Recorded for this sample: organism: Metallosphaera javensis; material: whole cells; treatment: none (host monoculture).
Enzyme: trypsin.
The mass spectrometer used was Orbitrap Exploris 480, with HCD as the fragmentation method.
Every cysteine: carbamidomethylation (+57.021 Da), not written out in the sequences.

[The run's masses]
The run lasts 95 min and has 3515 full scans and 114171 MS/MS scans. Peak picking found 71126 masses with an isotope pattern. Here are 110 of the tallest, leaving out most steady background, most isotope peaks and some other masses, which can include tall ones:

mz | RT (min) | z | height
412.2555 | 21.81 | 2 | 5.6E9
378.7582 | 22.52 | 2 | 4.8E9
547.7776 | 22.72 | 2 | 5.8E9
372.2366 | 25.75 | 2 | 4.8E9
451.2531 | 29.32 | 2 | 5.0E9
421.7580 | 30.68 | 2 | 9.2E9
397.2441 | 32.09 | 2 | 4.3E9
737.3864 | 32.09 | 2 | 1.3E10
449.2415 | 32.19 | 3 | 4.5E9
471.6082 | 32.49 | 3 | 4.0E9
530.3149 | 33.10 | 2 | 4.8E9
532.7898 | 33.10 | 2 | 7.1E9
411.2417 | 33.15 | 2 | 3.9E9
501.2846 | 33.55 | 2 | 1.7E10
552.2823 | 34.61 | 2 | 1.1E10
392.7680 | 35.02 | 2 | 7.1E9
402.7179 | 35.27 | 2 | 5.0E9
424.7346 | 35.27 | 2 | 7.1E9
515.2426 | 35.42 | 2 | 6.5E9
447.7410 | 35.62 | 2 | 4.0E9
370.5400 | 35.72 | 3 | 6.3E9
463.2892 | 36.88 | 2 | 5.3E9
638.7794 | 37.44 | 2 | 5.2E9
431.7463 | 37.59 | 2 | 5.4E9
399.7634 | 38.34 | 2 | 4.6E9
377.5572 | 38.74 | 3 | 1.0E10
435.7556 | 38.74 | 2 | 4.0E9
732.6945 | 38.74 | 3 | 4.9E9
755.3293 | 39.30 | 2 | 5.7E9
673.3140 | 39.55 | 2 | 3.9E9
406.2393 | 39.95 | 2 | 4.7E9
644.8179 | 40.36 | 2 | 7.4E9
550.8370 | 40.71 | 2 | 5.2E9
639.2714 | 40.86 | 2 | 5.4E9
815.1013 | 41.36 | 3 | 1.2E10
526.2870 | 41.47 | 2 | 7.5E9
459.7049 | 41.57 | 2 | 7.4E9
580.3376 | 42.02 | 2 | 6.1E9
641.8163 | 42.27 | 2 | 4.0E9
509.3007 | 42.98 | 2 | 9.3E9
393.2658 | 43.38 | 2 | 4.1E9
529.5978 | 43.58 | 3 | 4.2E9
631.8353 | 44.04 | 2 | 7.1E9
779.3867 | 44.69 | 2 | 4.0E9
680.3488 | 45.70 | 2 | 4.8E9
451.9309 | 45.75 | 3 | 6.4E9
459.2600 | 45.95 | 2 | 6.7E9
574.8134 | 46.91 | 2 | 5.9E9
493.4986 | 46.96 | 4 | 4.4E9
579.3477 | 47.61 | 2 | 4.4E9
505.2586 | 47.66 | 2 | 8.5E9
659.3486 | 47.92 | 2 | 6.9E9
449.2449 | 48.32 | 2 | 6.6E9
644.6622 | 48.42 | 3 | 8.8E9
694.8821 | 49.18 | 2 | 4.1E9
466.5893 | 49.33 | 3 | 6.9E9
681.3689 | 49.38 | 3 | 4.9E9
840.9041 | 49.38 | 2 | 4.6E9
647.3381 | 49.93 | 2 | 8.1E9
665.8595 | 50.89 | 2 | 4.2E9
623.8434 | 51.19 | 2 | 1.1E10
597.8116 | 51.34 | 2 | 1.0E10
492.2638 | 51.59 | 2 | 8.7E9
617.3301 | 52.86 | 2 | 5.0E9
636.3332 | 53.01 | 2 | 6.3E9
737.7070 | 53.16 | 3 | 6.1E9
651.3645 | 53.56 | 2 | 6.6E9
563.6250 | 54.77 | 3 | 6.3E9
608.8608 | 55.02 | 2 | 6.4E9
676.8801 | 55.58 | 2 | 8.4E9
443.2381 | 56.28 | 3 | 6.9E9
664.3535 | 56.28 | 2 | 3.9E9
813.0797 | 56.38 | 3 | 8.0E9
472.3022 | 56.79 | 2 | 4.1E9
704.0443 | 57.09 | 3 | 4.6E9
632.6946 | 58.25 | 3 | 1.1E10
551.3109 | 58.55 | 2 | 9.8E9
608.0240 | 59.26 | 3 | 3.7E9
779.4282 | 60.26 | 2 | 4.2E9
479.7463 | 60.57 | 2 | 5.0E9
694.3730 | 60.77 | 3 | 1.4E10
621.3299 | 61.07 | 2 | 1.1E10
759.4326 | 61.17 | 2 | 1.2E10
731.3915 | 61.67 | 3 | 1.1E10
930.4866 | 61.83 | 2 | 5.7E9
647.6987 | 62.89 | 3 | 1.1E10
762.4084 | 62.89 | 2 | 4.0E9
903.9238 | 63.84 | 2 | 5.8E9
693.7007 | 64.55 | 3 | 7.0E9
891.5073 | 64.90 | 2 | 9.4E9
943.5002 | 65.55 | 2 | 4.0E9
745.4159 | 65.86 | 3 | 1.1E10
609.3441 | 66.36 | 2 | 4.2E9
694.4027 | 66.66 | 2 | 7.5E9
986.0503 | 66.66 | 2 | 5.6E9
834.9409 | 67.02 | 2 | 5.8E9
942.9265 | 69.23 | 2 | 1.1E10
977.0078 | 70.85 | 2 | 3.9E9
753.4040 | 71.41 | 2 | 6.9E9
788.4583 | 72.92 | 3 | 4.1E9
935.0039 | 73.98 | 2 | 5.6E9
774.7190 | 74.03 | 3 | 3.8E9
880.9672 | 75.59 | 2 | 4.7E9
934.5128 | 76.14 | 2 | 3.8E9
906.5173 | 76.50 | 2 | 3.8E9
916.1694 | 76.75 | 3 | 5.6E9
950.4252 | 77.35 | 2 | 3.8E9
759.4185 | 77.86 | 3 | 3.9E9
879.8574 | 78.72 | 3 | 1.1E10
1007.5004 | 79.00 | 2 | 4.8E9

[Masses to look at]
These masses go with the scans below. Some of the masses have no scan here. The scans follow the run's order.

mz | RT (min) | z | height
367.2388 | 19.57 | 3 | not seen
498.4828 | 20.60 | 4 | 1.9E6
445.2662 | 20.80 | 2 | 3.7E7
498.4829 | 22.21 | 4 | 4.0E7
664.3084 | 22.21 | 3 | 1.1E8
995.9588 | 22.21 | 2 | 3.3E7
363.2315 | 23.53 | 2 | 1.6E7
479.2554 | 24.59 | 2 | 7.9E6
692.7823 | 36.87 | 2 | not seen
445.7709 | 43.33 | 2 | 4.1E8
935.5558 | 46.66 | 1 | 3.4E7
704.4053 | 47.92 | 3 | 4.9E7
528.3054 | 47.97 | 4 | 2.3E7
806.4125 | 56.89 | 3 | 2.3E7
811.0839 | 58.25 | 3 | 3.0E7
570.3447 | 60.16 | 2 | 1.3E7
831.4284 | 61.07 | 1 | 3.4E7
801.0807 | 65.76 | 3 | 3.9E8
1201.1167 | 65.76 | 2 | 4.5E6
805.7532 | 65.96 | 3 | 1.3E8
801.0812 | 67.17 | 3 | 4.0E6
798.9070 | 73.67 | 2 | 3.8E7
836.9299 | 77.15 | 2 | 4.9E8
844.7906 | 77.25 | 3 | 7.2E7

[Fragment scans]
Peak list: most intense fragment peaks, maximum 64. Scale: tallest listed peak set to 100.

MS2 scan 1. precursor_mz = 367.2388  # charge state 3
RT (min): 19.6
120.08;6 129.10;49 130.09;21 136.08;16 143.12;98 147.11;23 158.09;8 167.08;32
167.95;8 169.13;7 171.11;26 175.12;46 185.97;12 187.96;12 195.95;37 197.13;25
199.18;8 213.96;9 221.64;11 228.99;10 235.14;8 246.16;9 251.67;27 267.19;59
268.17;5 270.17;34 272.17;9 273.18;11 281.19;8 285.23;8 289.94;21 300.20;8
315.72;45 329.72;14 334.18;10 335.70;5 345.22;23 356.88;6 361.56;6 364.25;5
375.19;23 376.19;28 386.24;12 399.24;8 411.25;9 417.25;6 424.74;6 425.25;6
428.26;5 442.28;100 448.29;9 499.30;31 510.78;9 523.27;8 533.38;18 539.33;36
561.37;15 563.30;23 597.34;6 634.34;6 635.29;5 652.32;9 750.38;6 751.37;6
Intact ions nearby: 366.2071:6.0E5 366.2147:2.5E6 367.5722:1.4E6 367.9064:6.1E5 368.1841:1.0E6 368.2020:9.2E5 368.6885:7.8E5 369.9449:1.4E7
Fragment annotation:
442.28: y4
143.12: b2^2+
175.12: y1
539.33: y5
270.17: y5^2+
345.22: y3
533.38: a4
136.08: immonium Y
561.37: b4
329.72: b5^2+
221.64: y4^2+
448.29: b3
246.16: y2
285.23: b2
281.19: b4^2+
158.09: y1-NH3
425.25: y4-NH3
361.56: precursor-NH3^3+
268.17: PVA internal
Assignment: K[Methyl]K[Methyl]YIPPVAR, probability 90%

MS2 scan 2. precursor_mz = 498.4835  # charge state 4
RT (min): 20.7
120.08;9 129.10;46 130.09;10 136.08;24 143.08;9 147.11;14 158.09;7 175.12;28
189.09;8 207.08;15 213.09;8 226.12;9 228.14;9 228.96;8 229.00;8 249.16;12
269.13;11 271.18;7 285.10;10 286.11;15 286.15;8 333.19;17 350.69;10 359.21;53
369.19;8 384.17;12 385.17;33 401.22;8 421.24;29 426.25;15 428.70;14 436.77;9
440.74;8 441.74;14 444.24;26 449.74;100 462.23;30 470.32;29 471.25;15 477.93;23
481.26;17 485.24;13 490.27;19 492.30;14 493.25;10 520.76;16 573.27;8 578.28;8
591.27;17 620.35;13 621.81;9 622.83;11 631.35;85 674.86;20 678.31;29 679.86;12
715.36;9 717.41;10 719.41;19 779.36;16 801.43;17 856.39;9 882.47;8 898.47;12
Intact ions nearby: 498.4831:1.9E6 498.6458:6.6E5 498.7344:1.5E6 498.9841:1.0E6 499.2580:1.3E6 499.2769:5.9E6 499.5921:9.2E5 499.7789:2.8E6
Fragment annotation:
462.23: y4
678.31: y6
175.12: y1
136.08: immonium Y
333.19: y3
591.27: y5
520.76: b10^2+
428.70: b8^2+
856.39: b8
573.27: y5-H2O
578.28: b11^2+
158.09: y1-NH3
Assignment: KGTGHPDYIADSASEEASR, probability 99%

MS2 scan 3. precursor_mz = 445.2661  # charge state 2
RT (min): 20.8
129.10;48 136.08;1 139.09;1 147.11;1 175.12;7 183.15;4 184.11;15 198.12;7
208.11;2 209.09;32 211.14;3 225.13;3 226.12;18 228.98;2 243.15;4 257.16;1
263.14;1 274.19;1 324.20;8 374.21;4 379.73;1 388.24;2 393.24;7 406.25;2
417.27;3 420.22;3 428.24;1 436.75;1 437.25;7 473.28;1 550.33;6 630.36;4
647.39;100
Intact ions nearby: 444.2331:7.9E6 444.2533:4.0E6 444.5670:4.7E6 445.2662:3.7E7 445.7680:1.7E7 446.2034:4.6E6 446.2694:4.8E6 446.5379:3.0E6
Fragment annotation:
647.39: y5
226.12: b2-NH3
324.20: y5^2+
437.25: y3
175.12: y1
550.33: y4
243.15: b2
183.15: PI-CO internal
374.21: PIY internal
630.36: y5-NH3
420.22: y3-NH3
225.13: b2-H2O
211.14: PI internal
388.24: y6^2+
436.75: precursor-NH3^2+
274.19: y2
263.14: YV internal
379.73: y6-NH3^2+
136.08: immonium Y
473.28: PIYV internal
257.16: y2-NH3
Assignment: NKPIYVR, probability 99%

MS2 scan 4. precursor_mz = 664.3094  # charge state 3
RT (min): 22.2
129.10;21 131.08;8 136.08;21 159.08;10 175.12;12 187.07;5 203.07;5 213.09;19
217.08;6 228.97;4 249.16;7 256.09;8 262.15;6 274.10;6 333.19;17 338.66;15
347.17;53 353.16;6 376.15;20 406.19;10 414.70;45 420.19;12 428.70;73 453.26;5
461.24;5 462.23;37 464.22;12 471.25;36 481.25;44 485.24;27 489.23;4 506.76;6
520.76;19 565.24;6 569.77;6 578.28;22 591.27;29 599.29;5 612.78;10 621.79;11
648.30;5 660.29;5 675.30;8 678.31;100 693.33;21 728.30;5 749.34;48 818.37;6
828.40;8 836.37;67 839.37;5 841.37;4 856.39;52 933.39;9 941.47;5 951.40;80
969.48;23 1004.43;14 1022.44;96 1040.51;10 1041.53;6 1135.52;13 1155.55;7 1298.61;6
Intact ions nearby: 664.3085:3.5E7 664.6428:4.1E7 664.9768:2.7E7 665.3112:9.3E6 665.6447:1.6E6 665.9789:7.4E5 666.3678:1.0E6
The same neutral mass as scan 2, in a different charge state, but 2 min later. The peaks in common include scan 2's b8^2+, b10^2+, b11^2+, y1, y3, y4, y5 and y6.
Fragment annotation:
678.31: y6
1022.44: y10
951.40: y9
428.70: b8^2+
836.37: y8
347.17: b7^2+
856.39: b8
749.34: y7
481.25: b5
462.23: y4
591.27: y5
485.24: b9^2+
969.48: b9
578.28: b11^2+
693.33: b7
136.08: immonium Y
376.15: PDY internal
213.09: PD internal
520.76: b10^2+
333.19: y3
338.66: b7-NH3^2+
1004.43: y10-H2O
1135.52: y11
175.12: y1
464.22: b5-NH3
420.19: b8-NH3^2+
621.79: b12^2+
612.78: b12-H2O^2+
1040.51: b10
159.08: GT internal
933.39: y9-H2O
256.09: ADS-H2O internal
131.08: GT-CO internal
828.40: a8
1155.55: b11
818.37: y8-H2O
217.08: SE internal
262.15: y2
569.77: b11-NH3^2+
353.16: GTGH internal
274.10: ADS internal
453.26: a5
187.07: AD internal
839.37: b8-NH3
203.07: DS internal
648.30: b13-H2O^2+
660.29: y6-H2O
Assignment: KGTGHPDYIADSASEEASR, probability 99%

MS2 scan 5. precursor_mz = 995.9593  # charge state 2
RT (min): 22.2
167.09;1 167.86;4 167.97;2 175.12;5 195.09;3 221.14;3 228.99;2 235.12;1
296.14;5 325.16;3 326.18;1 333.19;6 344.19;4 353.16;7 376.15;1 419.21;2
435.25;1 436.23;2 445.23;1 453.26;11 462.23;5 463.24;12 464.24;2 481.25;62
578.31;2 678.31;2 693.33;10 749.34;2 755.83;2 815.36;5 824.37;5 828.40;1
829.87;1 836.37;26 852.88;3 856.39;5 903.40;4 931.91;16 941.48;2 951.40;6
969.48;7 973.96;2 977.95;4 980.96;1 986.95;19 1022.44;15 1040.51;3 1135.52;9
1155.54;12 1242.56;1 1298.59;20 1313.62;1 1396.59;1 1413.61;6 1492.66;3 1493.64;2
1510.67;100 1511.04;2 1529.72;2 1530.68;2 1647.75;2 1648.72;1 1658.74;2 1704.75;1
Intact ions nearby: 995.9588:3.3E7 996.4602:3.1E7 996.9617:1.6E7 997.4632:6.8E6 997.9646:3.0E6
Same neutral mass as scan 2, in a different charge state, but 2 min later. Shared peaks include that scan's b8, y1, y3, y4 and y6.
Fragment annotation:
1510.67: y14
481.25: b5
836.37: y8
1298.59: y12
986.95: precursor-H2O^2+
931.91: y18^2+
1022.44: y10
1155.54: b11
463.24: b5-H2O
453.26: a5
693.33: b7
1135.52: y11
969.48: b9
353.16: GTGH internal
951.40: y9
333.19: y3
1413.61: y13
824.37: y15^2+
462.23: y4
815.36: y15-H2O^2+
175.12: y1
856.39: b8
296.14: TGH internal
903.40: y17^2+
344.19: b4
1040.51: b10
195.09: GH internal
852.88: y16^2+
1492.66: y14-H2O
1493.64: y14-NH3
578.31: b6
678.31: y6
1658.74: b16
755.83: y14^2+
941.48: a9
749.34: y7
326.18: b4-H2O
235.12: HP internal
828.40: a8
376.15: PDY internal
1704.75: y16
167.09: GH-CO internal
1313.62: b13
1396.59: y13-NH3
829.87: b16^2+
Assignment: KGTGHPDYIADSASEEASR, probability 99%

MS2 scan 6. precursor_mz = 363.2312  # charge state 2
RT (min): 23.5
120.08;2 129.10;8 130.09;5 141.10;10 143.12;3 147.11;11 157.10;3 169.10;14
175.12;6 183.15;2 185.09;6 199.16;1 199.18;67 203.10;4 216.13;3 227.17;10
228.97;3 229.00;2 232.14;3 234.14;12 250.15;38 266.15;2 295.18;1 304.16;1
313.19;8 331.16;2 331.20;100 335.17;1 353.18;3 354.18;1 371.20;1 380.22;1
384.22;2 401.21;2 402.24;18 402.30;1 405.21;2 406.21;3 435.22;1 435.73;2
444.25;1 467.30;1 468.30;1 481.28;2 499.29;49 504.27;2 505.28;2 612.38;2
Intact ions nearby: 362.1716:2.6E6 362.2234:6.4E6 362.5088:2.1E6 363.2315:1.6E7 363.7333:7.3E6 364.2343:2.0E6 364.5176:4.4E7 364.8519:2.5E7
Fragment annotation:
331.20: y3
199.18: a2
499.29: y5
250.15: y5^2+
402.24: y4
169.10: PA internal
234.14: y2
147.11: y1
227.17: b2
141.10: PA-CO internal
313.19: y3-H2O
129.10: y1-H2O
185.09: PS internal
130.09: y1-NH3
353.18: PAPS internal
216.13: y2-H2O
157.10: PS-CO internal
481.28: y5-H2O
266.15: PAP internal
384.22: y4-H2O
Assignment: LLPAPSK, probability 95%

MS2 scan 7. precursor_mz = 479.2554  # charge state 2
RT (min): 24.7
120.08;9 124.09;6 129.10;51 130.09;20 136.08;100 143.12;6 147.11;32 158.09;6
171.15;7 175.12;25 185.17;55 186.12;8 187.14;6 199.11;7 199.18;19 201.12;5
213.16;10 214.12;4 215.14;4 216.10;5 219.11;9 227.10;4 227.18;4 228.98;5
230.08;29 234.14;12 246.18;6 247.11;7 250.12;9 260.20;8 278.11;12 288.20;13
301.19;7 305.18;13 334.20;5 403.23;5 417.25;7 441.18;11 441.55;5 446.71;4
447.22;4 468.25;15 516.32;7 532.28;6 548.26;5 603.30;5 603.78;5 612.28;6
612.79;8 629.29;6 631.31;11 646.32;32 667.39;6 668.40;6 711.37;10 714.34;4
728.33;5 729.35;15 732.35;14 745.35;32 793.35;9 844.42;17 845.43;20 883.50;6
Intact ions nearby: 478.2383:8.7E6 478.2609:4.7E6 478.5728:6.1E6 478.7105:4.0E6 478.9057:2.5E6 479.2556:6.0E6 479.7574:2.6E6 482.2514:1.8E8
Fragment annotation:
136.08: immonium Y
185.17: a2
129.10: y1-H2O
745.35: y6
147.11: y1
130.09: y1-NH3
844.42: y7
468.25: y4
305.18: y3
234.14: y2
631.31: y5
213.16: b2
728.33: y6-NH3
Assignment: IVNYYASK, probability 99%

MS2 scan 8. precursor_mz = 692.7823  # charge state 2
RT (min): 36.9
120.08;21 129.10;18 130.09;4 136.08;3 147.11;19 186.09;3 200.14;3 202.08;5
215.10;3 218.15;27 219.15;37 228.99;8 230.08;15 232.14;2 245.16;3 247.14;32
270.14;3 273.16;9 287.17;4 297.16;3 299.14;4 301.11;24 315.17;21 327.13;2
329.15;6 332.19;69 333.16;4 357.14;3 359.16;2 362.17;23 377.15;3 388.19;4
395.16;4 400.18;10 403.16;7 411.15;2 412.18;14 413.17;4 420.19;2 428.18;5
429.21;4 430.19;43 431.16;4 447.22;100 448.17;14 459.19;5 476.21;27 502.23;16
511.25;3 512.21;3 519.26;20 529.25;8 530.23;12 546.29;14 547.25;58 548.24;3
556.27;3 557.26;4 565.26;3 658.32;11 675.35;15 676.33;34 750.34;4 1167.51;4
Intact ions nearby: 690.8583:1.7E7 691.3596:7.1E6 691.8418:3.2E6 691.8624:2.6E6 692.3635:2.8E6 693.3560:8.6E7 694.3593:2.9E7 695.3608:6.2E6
Fragment annotation:
1167.51: y10
750.34: y6
232.14: y2
Assignment: GCGSCLNCMLGR, probability 90%

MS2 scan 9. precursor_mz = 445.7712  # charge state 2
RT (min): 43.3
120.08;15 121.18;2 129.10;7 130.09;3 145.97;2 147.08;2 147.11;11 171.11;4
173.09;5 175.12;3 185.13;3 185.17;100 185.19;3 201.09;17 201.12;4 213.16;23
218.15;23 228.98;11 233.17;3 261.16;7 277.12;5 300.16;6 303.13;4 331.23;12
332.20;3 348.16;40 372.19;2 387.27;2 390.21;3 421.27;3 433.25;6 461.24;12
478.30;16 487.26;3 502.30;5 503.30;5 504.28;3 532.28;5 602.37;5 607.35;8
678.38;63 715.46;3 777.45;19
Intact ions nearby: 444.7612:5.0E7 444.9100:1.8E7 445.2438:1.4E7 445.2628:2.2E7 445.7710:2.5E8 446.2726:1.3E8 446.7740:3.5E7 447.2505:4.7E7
Fragment annotation:
185.17: a2
678.38: y6
348.16: AEF internal
213.16: b2
218.15: y2
777.45: y7
201.09: AE internal
478.30: y4
120.08: immonium F
461.24: AEFL internal
331.23: y3
147.11: y1
607.35: y5
129.10: y1-H2O
261.16: FL internal
300.16: VAE internal
173.09: AE-CO internal
277.12: EF internal
171.11: VA internal
201.12: y2-NH3
233.17: FL-CO internal
332.20: FLA internal
130.09: y1-NH3
Assignment: LVAEFLAK, probability 99%

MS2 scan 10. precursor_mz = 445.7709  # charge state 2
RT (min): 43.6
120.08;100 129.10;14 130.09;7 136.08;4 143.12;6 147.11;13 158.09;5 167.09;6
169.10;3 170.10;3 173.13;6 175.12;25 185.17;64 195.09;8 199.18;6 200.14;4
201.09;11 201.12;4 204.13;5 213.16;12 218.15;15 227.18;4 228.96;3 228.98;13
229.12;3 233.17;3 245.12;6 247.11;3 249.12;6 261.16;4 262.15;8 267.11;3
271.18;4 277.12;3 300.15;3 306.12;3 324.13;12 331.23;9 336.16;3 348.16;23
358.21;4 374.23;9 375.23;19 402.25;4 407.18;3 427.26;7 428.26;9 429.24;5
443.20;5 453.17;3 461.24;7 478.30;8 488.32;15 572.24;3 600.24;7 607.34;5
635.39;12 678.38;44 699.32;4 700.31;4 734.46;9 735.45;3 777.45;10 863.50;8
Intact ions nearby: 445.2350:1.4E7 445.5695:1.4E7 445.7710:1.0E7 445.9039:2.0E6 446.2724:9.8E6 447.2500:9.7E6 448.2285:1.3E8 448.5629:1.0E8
Same precursor as scan 9 and at about the same time. Shared peaks include that scan's b2, y1, y2, y3, y4, y5, y6 and y7.
Fragment annotation:
120.08: immonium F
185.17: a2
678.38: y6
348.16: AEF internal
218.15: y2
129.10: y1-H2O
147.11: y1
213.16: b2
201.09: AE internal
777.45: y7
331.23: y3
478.30: y4
130.09: y1-NH3
461.24: AEFL internal
607.34: y5
201.12: y2-NH3
261.16: FL internal
200.14: y2-H2O
233.17: FL-CO internal
300.15: VAE internal
Assignment: LVAEFLAK, probability 99%
Likely interfering peptide: FEGHEVFLLSR, charge 3, m/z 445.23; its peaks: y1 175.12, y2 262.15, b2 277.12, y3 375.23, y4 488.32, b5 600.24, y5 635.39, y6 734.46, y7 863.50

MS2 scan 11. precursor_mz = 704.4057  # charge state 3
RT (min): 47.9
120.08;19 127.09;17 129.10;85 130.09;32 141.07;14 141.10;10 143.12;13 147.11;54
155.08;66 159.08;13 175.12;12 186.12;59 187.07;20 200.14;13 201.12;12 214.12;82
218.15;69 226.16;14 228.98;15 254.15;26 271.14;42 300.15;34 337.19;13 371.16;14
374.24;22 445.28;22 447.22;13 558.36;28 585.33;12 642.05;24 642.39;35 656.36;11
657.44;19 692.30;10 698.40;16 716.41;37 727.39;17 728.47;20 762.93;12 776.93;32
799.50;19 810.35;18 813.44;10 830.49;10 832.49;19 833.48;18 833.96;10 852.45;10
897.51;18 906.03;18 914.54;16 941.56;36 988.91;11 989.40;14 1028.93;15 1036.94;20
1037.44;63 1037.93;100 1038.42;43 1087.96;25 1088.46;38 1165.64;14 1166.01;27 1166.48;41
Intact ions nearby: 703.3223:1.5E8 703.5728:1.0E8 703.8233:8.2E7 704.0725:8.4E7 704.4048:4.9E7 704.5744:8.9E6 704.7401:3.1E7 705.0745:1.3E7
Fragment annotation:
129.10: y1-H2O
218.15: y2
147.11: y1
716.41: b6
941.56: b8
642.39: y19^3+ isotope
300.15: b3
776.93: b15^2+
130.09: y1-NH3
558.36: y6
642.05: y19^3+
445.28: y5
374.24: y4
187.07: b2
728.47: y8
832.49: y17^2+
120.08: immonium F
799.50: y9
897.51: b18^2+
906.03: y18^2+
727.39: b14^2+
698.40: precursor-NH3^3+
914.54: y10
371.16: PGTD internal
159.08: a2
200.14: y2-H2O
447.22: b4
201.12: y2-NH3
585.33: y13^2+
656.36: b12^2+
Assignment: AN[Deamidated]LFIRPKPGTDAAVLAGVAK isolated at M+1, probability 90%

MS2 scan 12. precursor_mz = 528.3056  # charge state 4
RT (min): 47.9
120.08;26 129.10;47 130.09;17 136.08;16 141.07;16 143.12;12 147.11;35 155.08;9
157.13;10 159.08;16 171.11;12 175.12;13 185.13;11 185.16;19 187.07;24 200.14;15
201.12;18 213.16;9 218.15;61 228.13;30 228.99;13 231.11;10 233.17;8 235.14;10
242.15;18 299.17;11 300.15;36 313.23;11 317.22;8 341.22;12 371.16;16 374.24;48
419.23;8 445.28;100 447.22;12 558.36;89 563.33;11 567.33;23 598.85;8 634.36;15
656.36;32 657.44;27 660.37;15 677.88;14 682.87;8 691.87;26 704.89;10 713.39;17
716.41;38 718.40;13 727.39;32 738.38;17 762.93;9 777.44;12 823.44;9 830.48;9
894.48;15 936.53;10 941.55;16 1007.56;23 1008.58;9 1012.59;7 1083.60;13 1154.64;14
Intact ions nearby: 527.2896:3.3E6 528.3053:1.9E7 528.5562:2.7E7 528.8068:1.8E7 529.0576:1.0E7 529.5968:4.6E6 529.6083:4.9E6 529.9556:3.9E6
Fragment annotation:
445.28: y5
558.36: y6
218.15: y2
374.24: y4
129.10: y1-H2O
716.41: b6
300.15: b3
147.11: y1
656.36: b12^2+
727.39: b14^2+
228.13: AGV internal
657.44: y7
691.87: b13^2+
120.08: immonium F
187.07: b2
185.16: VL-CO internal
201.12: y2-NH3
242.15: AAV internal
130.09: y1-NH3
371.16: PGTD internal
941.55: b8
159.08: a2
200.14: y2-H2O
718.40: b14-H2O^2+
341.22: VLAG internal
143.12: AV-CO internal
447.22: b4
171.11: AV internal
299.17: AGVA internal
185.13: LA internal
157.13: LA-CO internal
155.08: PG internal
213.16: VL internal
317.22: y3
682.87: b13-H2O^2+
419.23: a4
598.85: b11^2+
Assignment: AN[Deamidated]LFIRPKPGTDAAVLAGVAK, probability 98%

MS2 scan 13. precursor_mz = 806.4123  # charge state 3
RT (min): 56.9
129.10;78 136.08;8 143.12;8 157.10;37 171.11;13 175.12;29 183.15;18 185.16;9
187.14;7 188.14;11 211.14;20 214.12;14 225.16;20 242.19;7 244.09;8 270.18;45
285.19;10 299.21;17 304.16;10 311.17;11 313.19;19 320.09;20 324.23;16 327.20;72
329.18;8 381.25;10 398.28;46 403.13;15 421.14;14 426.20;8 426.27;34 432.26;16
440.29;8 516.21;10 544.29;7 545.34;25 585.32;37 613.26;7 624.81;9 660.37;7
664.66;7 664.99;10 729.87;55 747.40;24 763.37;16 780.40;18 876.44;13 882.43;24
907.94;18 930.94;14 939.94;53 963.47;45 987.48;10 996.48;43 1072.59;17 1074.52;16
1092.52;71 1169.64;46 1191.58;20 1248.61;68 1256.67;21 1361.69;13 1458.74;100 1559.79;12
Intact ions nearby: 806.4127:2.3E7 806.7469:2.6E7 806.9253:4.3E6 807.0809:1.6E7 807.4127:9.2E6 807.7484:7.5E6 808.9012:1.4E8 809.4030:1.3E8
Fragment annotation:
1458.74: y13
129.10: a2
327.20: b4
1092.52: y9
1248.61: y11
729.87: y13^2+
939.94: y17^2+
398.28: a5
270.18: b3
963.47: y8
996.48: y18^2+
157.10: b2
426.27: b5
175.12: y1
545.34: y4
882.43: y16^2+
747.40: y6
1191.58: y10
211.14: PL internal
320.09: DGM[Oxidation] internal
907.94: y17-CH4SO^2+
183.15: PL-CO internal
780.40: y14^2+
299.21: a4
1074.52: y20^2+
432.26: y3
930.94: y17-H2O^2+
421.14: DGM[Oxidation]T internal
1361.69: y12
876.44: y7
171.11: LG internal
1559.79: y14
304.16: y2
987.48: y18-H2O^2+
624.81: y11^2+
143.12: LG-CO internal
660.37: y5
242.19: a3
Assignment: GVLGVIDGM[Oxidation]TPLGVESESDIKER, probability 99%

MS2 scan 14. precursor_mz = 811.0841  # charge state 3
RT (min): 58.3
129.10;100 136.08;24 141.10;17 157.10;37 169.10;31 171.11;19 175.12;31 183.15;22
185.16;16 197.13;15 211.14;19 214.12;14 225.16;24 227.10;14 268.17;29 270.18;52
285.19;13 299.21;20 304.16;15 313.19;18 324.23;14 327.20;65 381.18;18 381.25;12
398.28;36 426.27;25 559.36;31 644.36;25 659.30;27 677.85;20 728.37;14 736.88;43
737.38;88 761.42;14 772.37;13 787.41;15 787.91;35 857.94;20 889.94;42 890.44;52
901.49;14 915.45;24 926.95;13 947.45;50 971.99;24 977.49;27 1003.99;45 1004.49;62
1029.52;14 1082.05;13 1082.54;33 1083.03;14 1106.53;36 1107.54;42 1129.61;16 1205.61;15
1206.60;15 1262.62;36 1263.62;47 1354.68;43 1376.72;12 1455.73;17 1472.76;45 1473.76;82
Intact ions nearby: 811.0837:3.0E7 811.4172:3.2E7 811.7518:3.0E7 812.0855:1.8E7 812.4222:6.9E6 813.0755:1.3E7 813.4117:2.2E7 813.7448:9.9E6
Against scan 13, the neutral mass is about 14.02 Da heavier. The peaks in common include that scan's b2, b3, b4, b5, y1 and y2. Moved by the same mass: scan 13's y4 to 559.36, y6 to 761.42, y8 to 977.49, y9 to 1106.53, y10 to 1205.61.
Fragment annotation:
129.10: a2
327.20: b4
270.18: b3
1263.62: y11 isotope
1472.76: y13
736.88: y13^2+
1107.54: y9 isotope
157.10: b2
398.28: a5
1262.62: y11
1106.53: y9
175.12: y1
559.36: y4
268.17: PLG internal
977.49: y8
426.27: b5
299.21: a4
1455.73: y13-NH3
304.16: y2
1206.60: y10 isotope
1205.61: y10
787.41: y14^2+
728.37: y13-NH3^2+
761.42: y6
Assignment: GVLGVIDGM[Oxidation]TPLGVESESDIK[Methyl]ER, probability 85%

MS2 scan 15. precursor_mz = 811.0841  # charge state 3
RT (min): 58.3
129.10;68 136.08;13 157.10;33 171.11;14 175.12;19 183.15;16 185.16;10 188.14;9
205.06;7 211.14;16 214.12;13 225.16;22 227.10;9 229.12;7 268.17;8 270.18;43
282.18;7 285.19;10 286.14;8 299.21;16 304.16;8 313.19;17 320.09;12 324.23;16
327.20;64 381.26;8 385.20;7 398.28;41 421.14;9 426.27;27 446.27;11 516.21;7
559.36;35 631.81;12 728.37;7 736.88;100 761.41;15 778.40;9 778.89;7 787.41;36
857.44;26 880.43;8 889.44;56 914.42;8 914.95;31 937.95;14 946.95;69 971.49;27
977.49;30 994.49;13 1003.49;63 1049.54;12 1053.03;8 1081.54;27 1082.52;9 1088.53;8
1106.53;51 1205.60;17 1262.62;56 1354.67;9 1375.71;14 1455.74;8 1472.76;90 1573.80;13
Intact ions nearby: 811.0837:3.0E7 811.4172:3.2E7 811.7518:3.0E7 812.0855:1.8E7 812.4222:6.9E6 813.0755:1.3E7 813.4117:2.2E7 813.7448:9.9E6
The same precursor as scan 14 and at about the same time. Recurring here: that scan's y6, y8, y9, y10, y11, y13, y13^2+ and y14^2+.
Fragment annotation:
736.88: y13^2+
1472.76: y13
946.95: y17^2+
129.10: a2
327.20: b4
1003.49: y18^2+
1262.62: y11
889.44: y16^2+
1106.53: y9
270.18: b3
398.28: a5
787.41: y14^2+
559.36: y4
157.10: b2
914.95: y17-CH4SO^2+
977.49: y8
971.49: y18-CH4SO^2+
1081.54: y20^2+
426.27: b5
857.44: y16-CH4SO^2+
175.12: y1
1205.60: y10
183.15: PL-CO internal
299.21: a4
211.14: PL internal
761.41: y6
1375.71: y12
171.11: LG internal
937.95: y17-H2O^2+
1573.80: y14
994.49: y18-H2O^2+
1049.54: y20-CH4SO^2+
320.09: DGM[Oxidation] internal
631.81: y11^2+
446.27: y3
778.40: y14-H2O^2+
421.14: DGM[Oxidation]T internal
880.43: y16-H2O^2+
268.17: PLG internal
286.14: IDG internal
304.16: y2
1088.53: y9-H2O
1053.03: y19^2+
1455.74: y13-NH3
778.89: y14-NH3^2+
229.12: ID internal
205.06: GM[Oxidation] internal
728.37: y13-NH3^2+
Assignment: GVLGVIDGM[Oxidation]TPLGVESESDIK[Methyl]ER, probability 85%

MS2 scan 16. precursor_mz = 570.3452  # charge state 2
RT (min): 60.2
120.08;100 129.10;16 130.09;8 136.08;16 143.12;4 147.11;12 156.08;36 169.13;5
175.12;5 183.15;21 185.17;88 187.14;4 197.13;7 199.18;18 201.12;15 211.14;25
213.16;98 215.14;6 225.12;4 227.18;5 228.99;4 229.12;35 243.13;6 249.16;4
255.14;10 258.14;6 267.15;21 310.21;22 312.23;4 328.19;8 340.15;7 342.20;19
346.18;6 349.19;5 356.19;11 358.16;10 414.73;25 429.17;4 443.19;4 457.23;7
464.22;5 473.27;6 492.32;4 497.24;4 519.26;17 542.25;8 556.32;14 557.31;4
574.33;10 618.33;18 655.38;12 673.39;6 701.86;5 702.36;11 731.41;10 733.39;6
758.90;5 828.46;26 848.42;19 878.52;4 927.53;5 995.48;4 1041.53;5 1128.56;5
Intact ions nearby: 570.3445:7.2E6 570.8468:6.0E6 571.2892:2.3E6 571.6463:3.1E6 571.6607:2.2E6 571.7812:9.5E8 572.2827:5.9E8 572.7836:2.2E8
Fragment annotation:
213.16: b2
185.17: a2
156.08: y1
828.46: y7
414.73: y7^2+
310.21: IVP internal
618.33: y5
519.26: y4
136.08: immonium Y
356.19: y3
731.41: y6
255.14: y2
574.33: PLVYT internal
673.39: PLVYTV internal
473.27: PLVY internal
927.53: y8
312.23: b3
Assignment: VIVPLVYTVH, probability 99%

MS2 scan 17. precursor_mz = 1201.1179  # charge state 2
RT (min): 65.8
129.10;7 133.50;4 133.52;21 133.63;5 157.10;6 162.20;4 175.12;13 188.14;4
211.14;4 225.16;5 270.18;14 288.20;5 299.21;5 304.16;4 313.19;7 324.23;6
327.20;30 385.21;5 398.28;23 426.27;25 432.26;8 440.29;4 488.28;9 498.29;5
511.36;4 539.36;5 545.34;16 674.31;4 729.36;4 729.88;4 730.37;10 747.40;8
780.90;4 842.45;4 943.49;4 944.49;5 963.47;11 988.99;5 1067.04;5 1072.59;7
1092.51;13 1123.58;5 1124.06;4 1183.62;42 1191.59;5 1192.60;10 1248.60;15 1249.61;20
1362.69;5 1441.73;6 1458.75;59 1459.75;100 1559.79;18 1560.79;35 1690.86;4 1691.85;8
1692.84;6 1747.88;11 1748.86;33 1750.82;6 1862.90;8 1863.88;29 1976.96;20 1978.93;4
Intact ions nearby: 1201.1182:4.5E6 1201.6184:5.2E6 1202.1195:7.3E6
Compared with scan 13, this peptide measures about 15.99 Da lighter. Recurring here: that scan's y6, y8, y9, y10, y11, y13, y13^2+ and y14.
Fragment annotation:
1459.75: y13 isotope
1458.75: y13
327.20: b4
426.27: b5
398.28: a5
1249.61: y11 isotope
1559.79: y14
545.34: y4
1248.60: y11
270.18: b3
175.12: y1
1092.51: y9
963.47: y8
730.37: y6-NH3
1192.60: precursor-NH3^2+
432.26: y3
1862.90: y17
747.40: y6
129.10: a2
157.10: b2
1441.73: y13-NH3
299.21: a4
385.21: GVID internal
1191.59: y10
539.36: b6
943.49: b10
511.36: a6
729.88: y13^2+
304.16: y2
842.45: b9
211.14: PL internal
Assignment: GVLGVIDGMTPLGVESESDIKER, probability 99%

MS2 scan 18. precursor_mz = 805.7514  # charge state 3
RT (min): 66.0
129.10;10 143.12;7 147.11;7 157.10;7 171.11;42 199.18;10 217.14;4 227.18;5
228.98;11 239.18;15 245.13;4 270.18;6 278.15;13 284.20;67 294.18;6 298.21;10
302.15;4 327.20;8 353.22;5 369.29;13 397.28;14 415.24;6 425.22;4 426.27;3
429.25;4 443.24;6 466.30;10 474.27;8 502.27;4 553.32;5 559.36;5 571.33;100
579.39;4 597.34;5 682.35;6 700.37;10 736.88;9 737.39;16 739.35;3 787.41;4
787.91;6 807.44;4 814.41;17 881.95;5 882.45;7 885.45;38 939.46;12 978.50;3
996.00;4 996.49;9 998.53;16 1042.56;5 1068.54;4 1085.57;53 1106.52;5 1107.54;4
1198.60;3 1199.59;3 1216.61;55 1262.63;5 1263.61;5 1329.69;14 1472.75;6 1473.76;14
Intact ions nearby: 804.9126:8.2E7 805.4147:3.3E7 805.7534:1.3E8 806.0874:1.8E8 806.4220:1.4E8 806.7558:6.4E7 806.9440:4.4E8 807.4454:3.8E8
Fragment annotation:
129.10: a2
736.88: y13^2+
327.20: b4
157.10: b2
270.18: b3
787.91: y14^2+ isotope
1472.75: y13
559.36: y4
1262.63: y11
787.41: y14^2+
426.27: b5
Assignment: GVLGVIDGMTPLGVESESDIK[Methyl]ER, probability 30%; or GVLGVIDGMTPLGVESESDIKE[Methyl]R, probability 10%
Same sequence; the site is what is uncertain.

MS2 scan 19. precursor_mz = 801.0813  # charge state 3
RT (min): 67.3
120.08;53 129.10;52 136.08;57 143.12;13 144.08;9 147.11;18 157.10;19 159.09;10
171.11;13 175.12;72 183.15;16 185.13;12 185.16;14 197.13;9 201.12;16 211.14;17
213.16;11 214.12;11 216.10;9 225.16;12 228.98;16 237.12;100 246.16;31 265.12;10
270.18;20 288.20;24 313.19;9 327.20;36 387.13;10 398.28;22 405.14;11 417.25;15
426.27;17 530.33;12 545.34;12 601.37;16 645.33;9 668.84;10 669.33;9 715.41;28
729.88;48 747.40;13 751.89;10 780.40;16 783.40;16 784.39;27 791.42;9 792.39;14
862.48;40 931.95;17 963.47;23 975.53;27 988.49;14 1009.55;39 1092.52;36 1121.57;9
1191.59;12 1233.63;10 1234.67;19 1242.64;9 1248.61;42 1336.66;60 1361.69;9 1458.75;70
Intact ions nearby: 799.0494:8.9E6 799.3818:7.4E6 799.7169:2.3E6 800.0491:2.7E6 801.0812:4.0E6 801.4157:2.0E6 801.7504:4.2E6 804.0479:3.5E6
Same neutral mass as scan 17, in a different charge state. The peaks in common include scan 17's y4, y6, y8, y9, y10, y11, y13 and y13^2+.
Fragment annotation:
175.12: y1
1458.75: y13
129.10: a2
729.88: y13^2+
1248.61: y11
327.20: b4
1092.52: y9
963.47: y8
398.28: a5
270.18: b3
157.10: b2
426.27: b5
931.95: y17^2+
780.40: y14^2+
988.49: y18^2+
747.40: y6
1191.59: y10
545.34: y4
405.14: DGMT internal
1361.69: y12
Assignment: GVLGVIDGMTPLGVESESDIKER, probability 98%

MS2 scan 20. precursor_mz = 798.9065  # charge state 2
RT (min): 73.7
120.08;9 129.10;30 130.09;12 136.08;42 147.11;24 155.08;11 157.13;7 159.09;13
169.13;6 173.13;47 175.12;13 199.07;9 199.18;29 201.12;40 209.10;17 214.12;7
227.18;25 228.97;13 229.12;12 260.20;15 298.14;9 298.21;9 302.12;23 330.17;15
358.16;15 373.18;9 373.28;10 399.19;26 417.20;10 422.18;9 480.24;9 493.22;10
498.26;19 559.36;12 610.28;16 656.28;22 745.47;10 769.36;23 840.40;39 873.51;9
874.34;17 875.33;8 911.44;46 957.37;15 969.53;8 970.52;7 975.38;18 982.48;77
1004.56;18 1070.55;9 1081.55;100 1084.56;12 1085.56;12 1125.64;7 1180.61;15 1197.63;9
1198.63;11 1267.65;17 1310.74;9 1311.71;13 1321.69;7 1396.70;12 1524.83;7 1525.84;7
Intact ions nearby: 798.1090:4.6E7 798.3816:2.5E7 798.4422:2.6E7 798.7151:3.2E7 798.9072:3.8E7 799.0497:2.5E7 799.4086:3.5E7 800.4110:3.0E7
Fragment annotation:
1081.55: y10
982.48: y9
173.13: a2
911.44: y8
136.08: immonium Y
201.12: b2
840.40: y7
399.19: b4-H2O
769.36: y6
656.28: y5
498.26: b5-H2O
1267.65: y12
1180.61: y11
330.17: b3
175.12: y1
1396.70: y13
493.22: y4
417.20: b4
422.18: y3
214.12: AAA internal
Assignment: SIESVVAAAIYASCR, probability 99%

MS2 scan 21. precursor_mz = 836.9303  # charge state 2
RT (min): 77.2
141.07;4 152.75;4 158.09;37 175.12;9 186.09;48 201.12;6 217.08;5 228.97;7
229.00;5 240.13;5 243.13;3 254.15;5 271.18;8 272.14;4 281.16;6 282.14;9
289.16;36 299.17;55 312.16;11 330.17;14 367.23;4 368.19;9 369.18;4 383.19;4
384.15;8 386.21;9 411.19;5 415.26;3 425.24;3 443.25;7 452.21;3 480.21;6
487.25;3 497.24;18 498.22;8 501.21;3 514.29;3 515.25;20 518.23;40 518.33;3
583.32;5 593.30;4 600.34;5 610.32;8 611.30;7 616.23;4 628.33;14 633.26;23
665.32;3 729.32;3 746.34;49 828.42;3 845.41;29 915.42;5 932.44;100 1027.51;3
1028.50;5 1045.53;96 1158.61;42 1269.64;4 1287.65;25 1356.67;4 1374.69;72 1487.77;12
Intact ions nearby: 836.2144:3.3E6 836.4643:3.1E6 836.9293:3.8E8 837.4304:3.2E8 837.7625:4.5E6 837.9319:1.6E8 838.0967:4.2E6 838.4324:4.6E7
Fragment annotation:
932.44: y8
1045.53: y9
1374.69: y12
299.17: b3
746.34: y6
186.09: b2
1158.61: y10
518.23: y4
158.09: a2
289.16: y2
845.41: y7
1287.65: y11
633.26: y5
515.25: b5
497.24: b5-H2O
330.17: LSE internal
628.33: b6
1487.77: y13
312.16: LSE-H2O internal
282.14: b3-NH3
368.19: b4-H2O
175.12: y1
386.21: b4
498.22: b5-NH3
610.32: b6-H2O
271.18: a3
611.30: b6-NH3
443.25: LSEI internal
201.12: LS internal
281.16: b3-H2O
217.08: SE internal
1028.50: y9-NH3
915.42: y8-NH3
600.34: a6
1356.67: y12-H2O
616.23: y5-NH3
272.14: y2-NH3
1269.64: y11-H2O
369.18: b4-NH3
501.21: y4-NH3
1027.51: y9-H2O
487.25: a5
243.13: EI internal
729.32: y6-NH3
828.42: precursor-NH3^2+
Assignment: NALSEILSVLN[Deamidated]NDNR, probability 98%

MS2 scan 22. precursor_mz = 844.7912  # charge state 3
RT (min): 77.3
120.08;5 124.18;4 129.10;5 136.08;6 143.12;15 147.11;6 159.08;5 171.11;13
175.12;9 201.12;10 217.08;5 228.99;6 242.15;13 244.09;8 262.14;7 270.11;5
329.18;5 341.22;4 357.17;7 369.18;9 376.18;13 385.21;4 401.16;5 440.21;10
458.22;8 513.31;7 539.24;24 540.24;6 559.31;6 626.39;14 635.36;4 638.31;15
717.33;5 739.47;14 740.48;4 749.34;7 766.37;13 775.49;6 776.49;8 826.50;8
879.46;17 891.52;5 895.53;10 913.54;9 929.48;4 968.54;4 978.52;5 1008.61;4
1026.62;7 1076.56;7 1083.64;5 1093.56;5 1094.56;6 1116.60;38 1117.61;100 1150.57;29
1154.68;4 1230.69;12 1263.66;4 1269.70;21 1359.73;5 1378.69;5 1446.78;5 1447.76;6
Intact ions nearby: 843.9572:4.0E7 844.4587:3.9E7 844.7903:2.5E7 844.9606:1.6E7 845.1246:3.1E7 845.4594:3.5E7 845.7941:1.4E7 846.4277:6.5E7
Fragment annotation:
1150.57: y10
539.24: y4
1269.70: b13
879.46: y7
638.31: y5
376.18: y3
242.15: LGA internal
766.37: y6
749.34: y6-NH3
262.14: y2
147.11: y1
136.08: immonium Y
129.10: y1-H2O
120.08: b3-H2O^2+
978.52: y8
329.18: SLGA internal
635.36: b13^2+
385.21: IGDV internal
1263.66: y11
Assignment: GKALELLSSLGAEIGDVLQVYNDK, probability 90%

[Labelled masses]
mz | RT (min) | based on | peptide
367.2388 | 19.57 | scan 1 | K[Methyl]K[Methyl]YIPPVAR
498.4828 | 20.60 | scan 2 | KGTGHPDYIADSASEEASR
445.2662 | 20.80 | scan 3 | NKPIYVR
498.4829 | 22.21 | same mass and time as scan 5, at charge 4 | KGTGHPDYIADSASEEASR
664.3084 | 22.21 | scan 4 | KGTGHPDYIADSASEEASR
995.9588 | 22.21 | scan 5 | KGTGHPDYIADSASEEASR
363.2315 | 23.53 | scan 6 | LLPAPSK
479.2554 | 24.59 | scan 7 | IVNYYASK
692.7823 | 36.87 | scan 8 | GCGSCLNCMLGR
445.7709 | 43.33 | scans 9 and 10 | LVAEFLAK
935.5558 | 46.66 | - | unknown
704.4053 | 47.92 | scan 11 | AN[Deamidated]LFIRPKPGTDAAVLAGVAK isolated at M+1
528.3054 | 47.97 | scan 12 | AN[Deamidated]LFIRPKPGTDAAVLAGVAK
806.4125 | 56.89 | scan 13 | GVLGVIDGM[Oxidation]TPLGVESESDIKER
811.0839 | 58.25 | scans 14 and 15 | GVLGVIDGM[Oxidation]TPLGVESESDIK[Methyl]ER
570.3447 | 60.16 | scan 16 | VIVPLVYTVH
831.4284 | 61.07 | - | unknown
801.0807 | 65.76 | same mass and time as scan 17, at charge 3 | GVLGVIDGMTPLGVESESDIKER
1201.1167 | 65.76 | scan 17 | GVLGVIDGMTPLGVESESDIKER
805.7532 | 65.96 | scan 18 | GVLGVIDGMTPLGVESESDIK[Methyl]ER (only a guess)
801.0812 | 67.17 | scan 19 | GVLGVIDGMTPLGVESESDIKER
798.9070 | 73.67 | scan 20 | SIESVVAAAIYASCR
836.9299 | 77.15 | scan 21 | NALSEILSVLN[Deamidated]NDNR
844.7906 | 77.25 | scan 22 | GKALELLSSLGAEIGDVLQVYNDK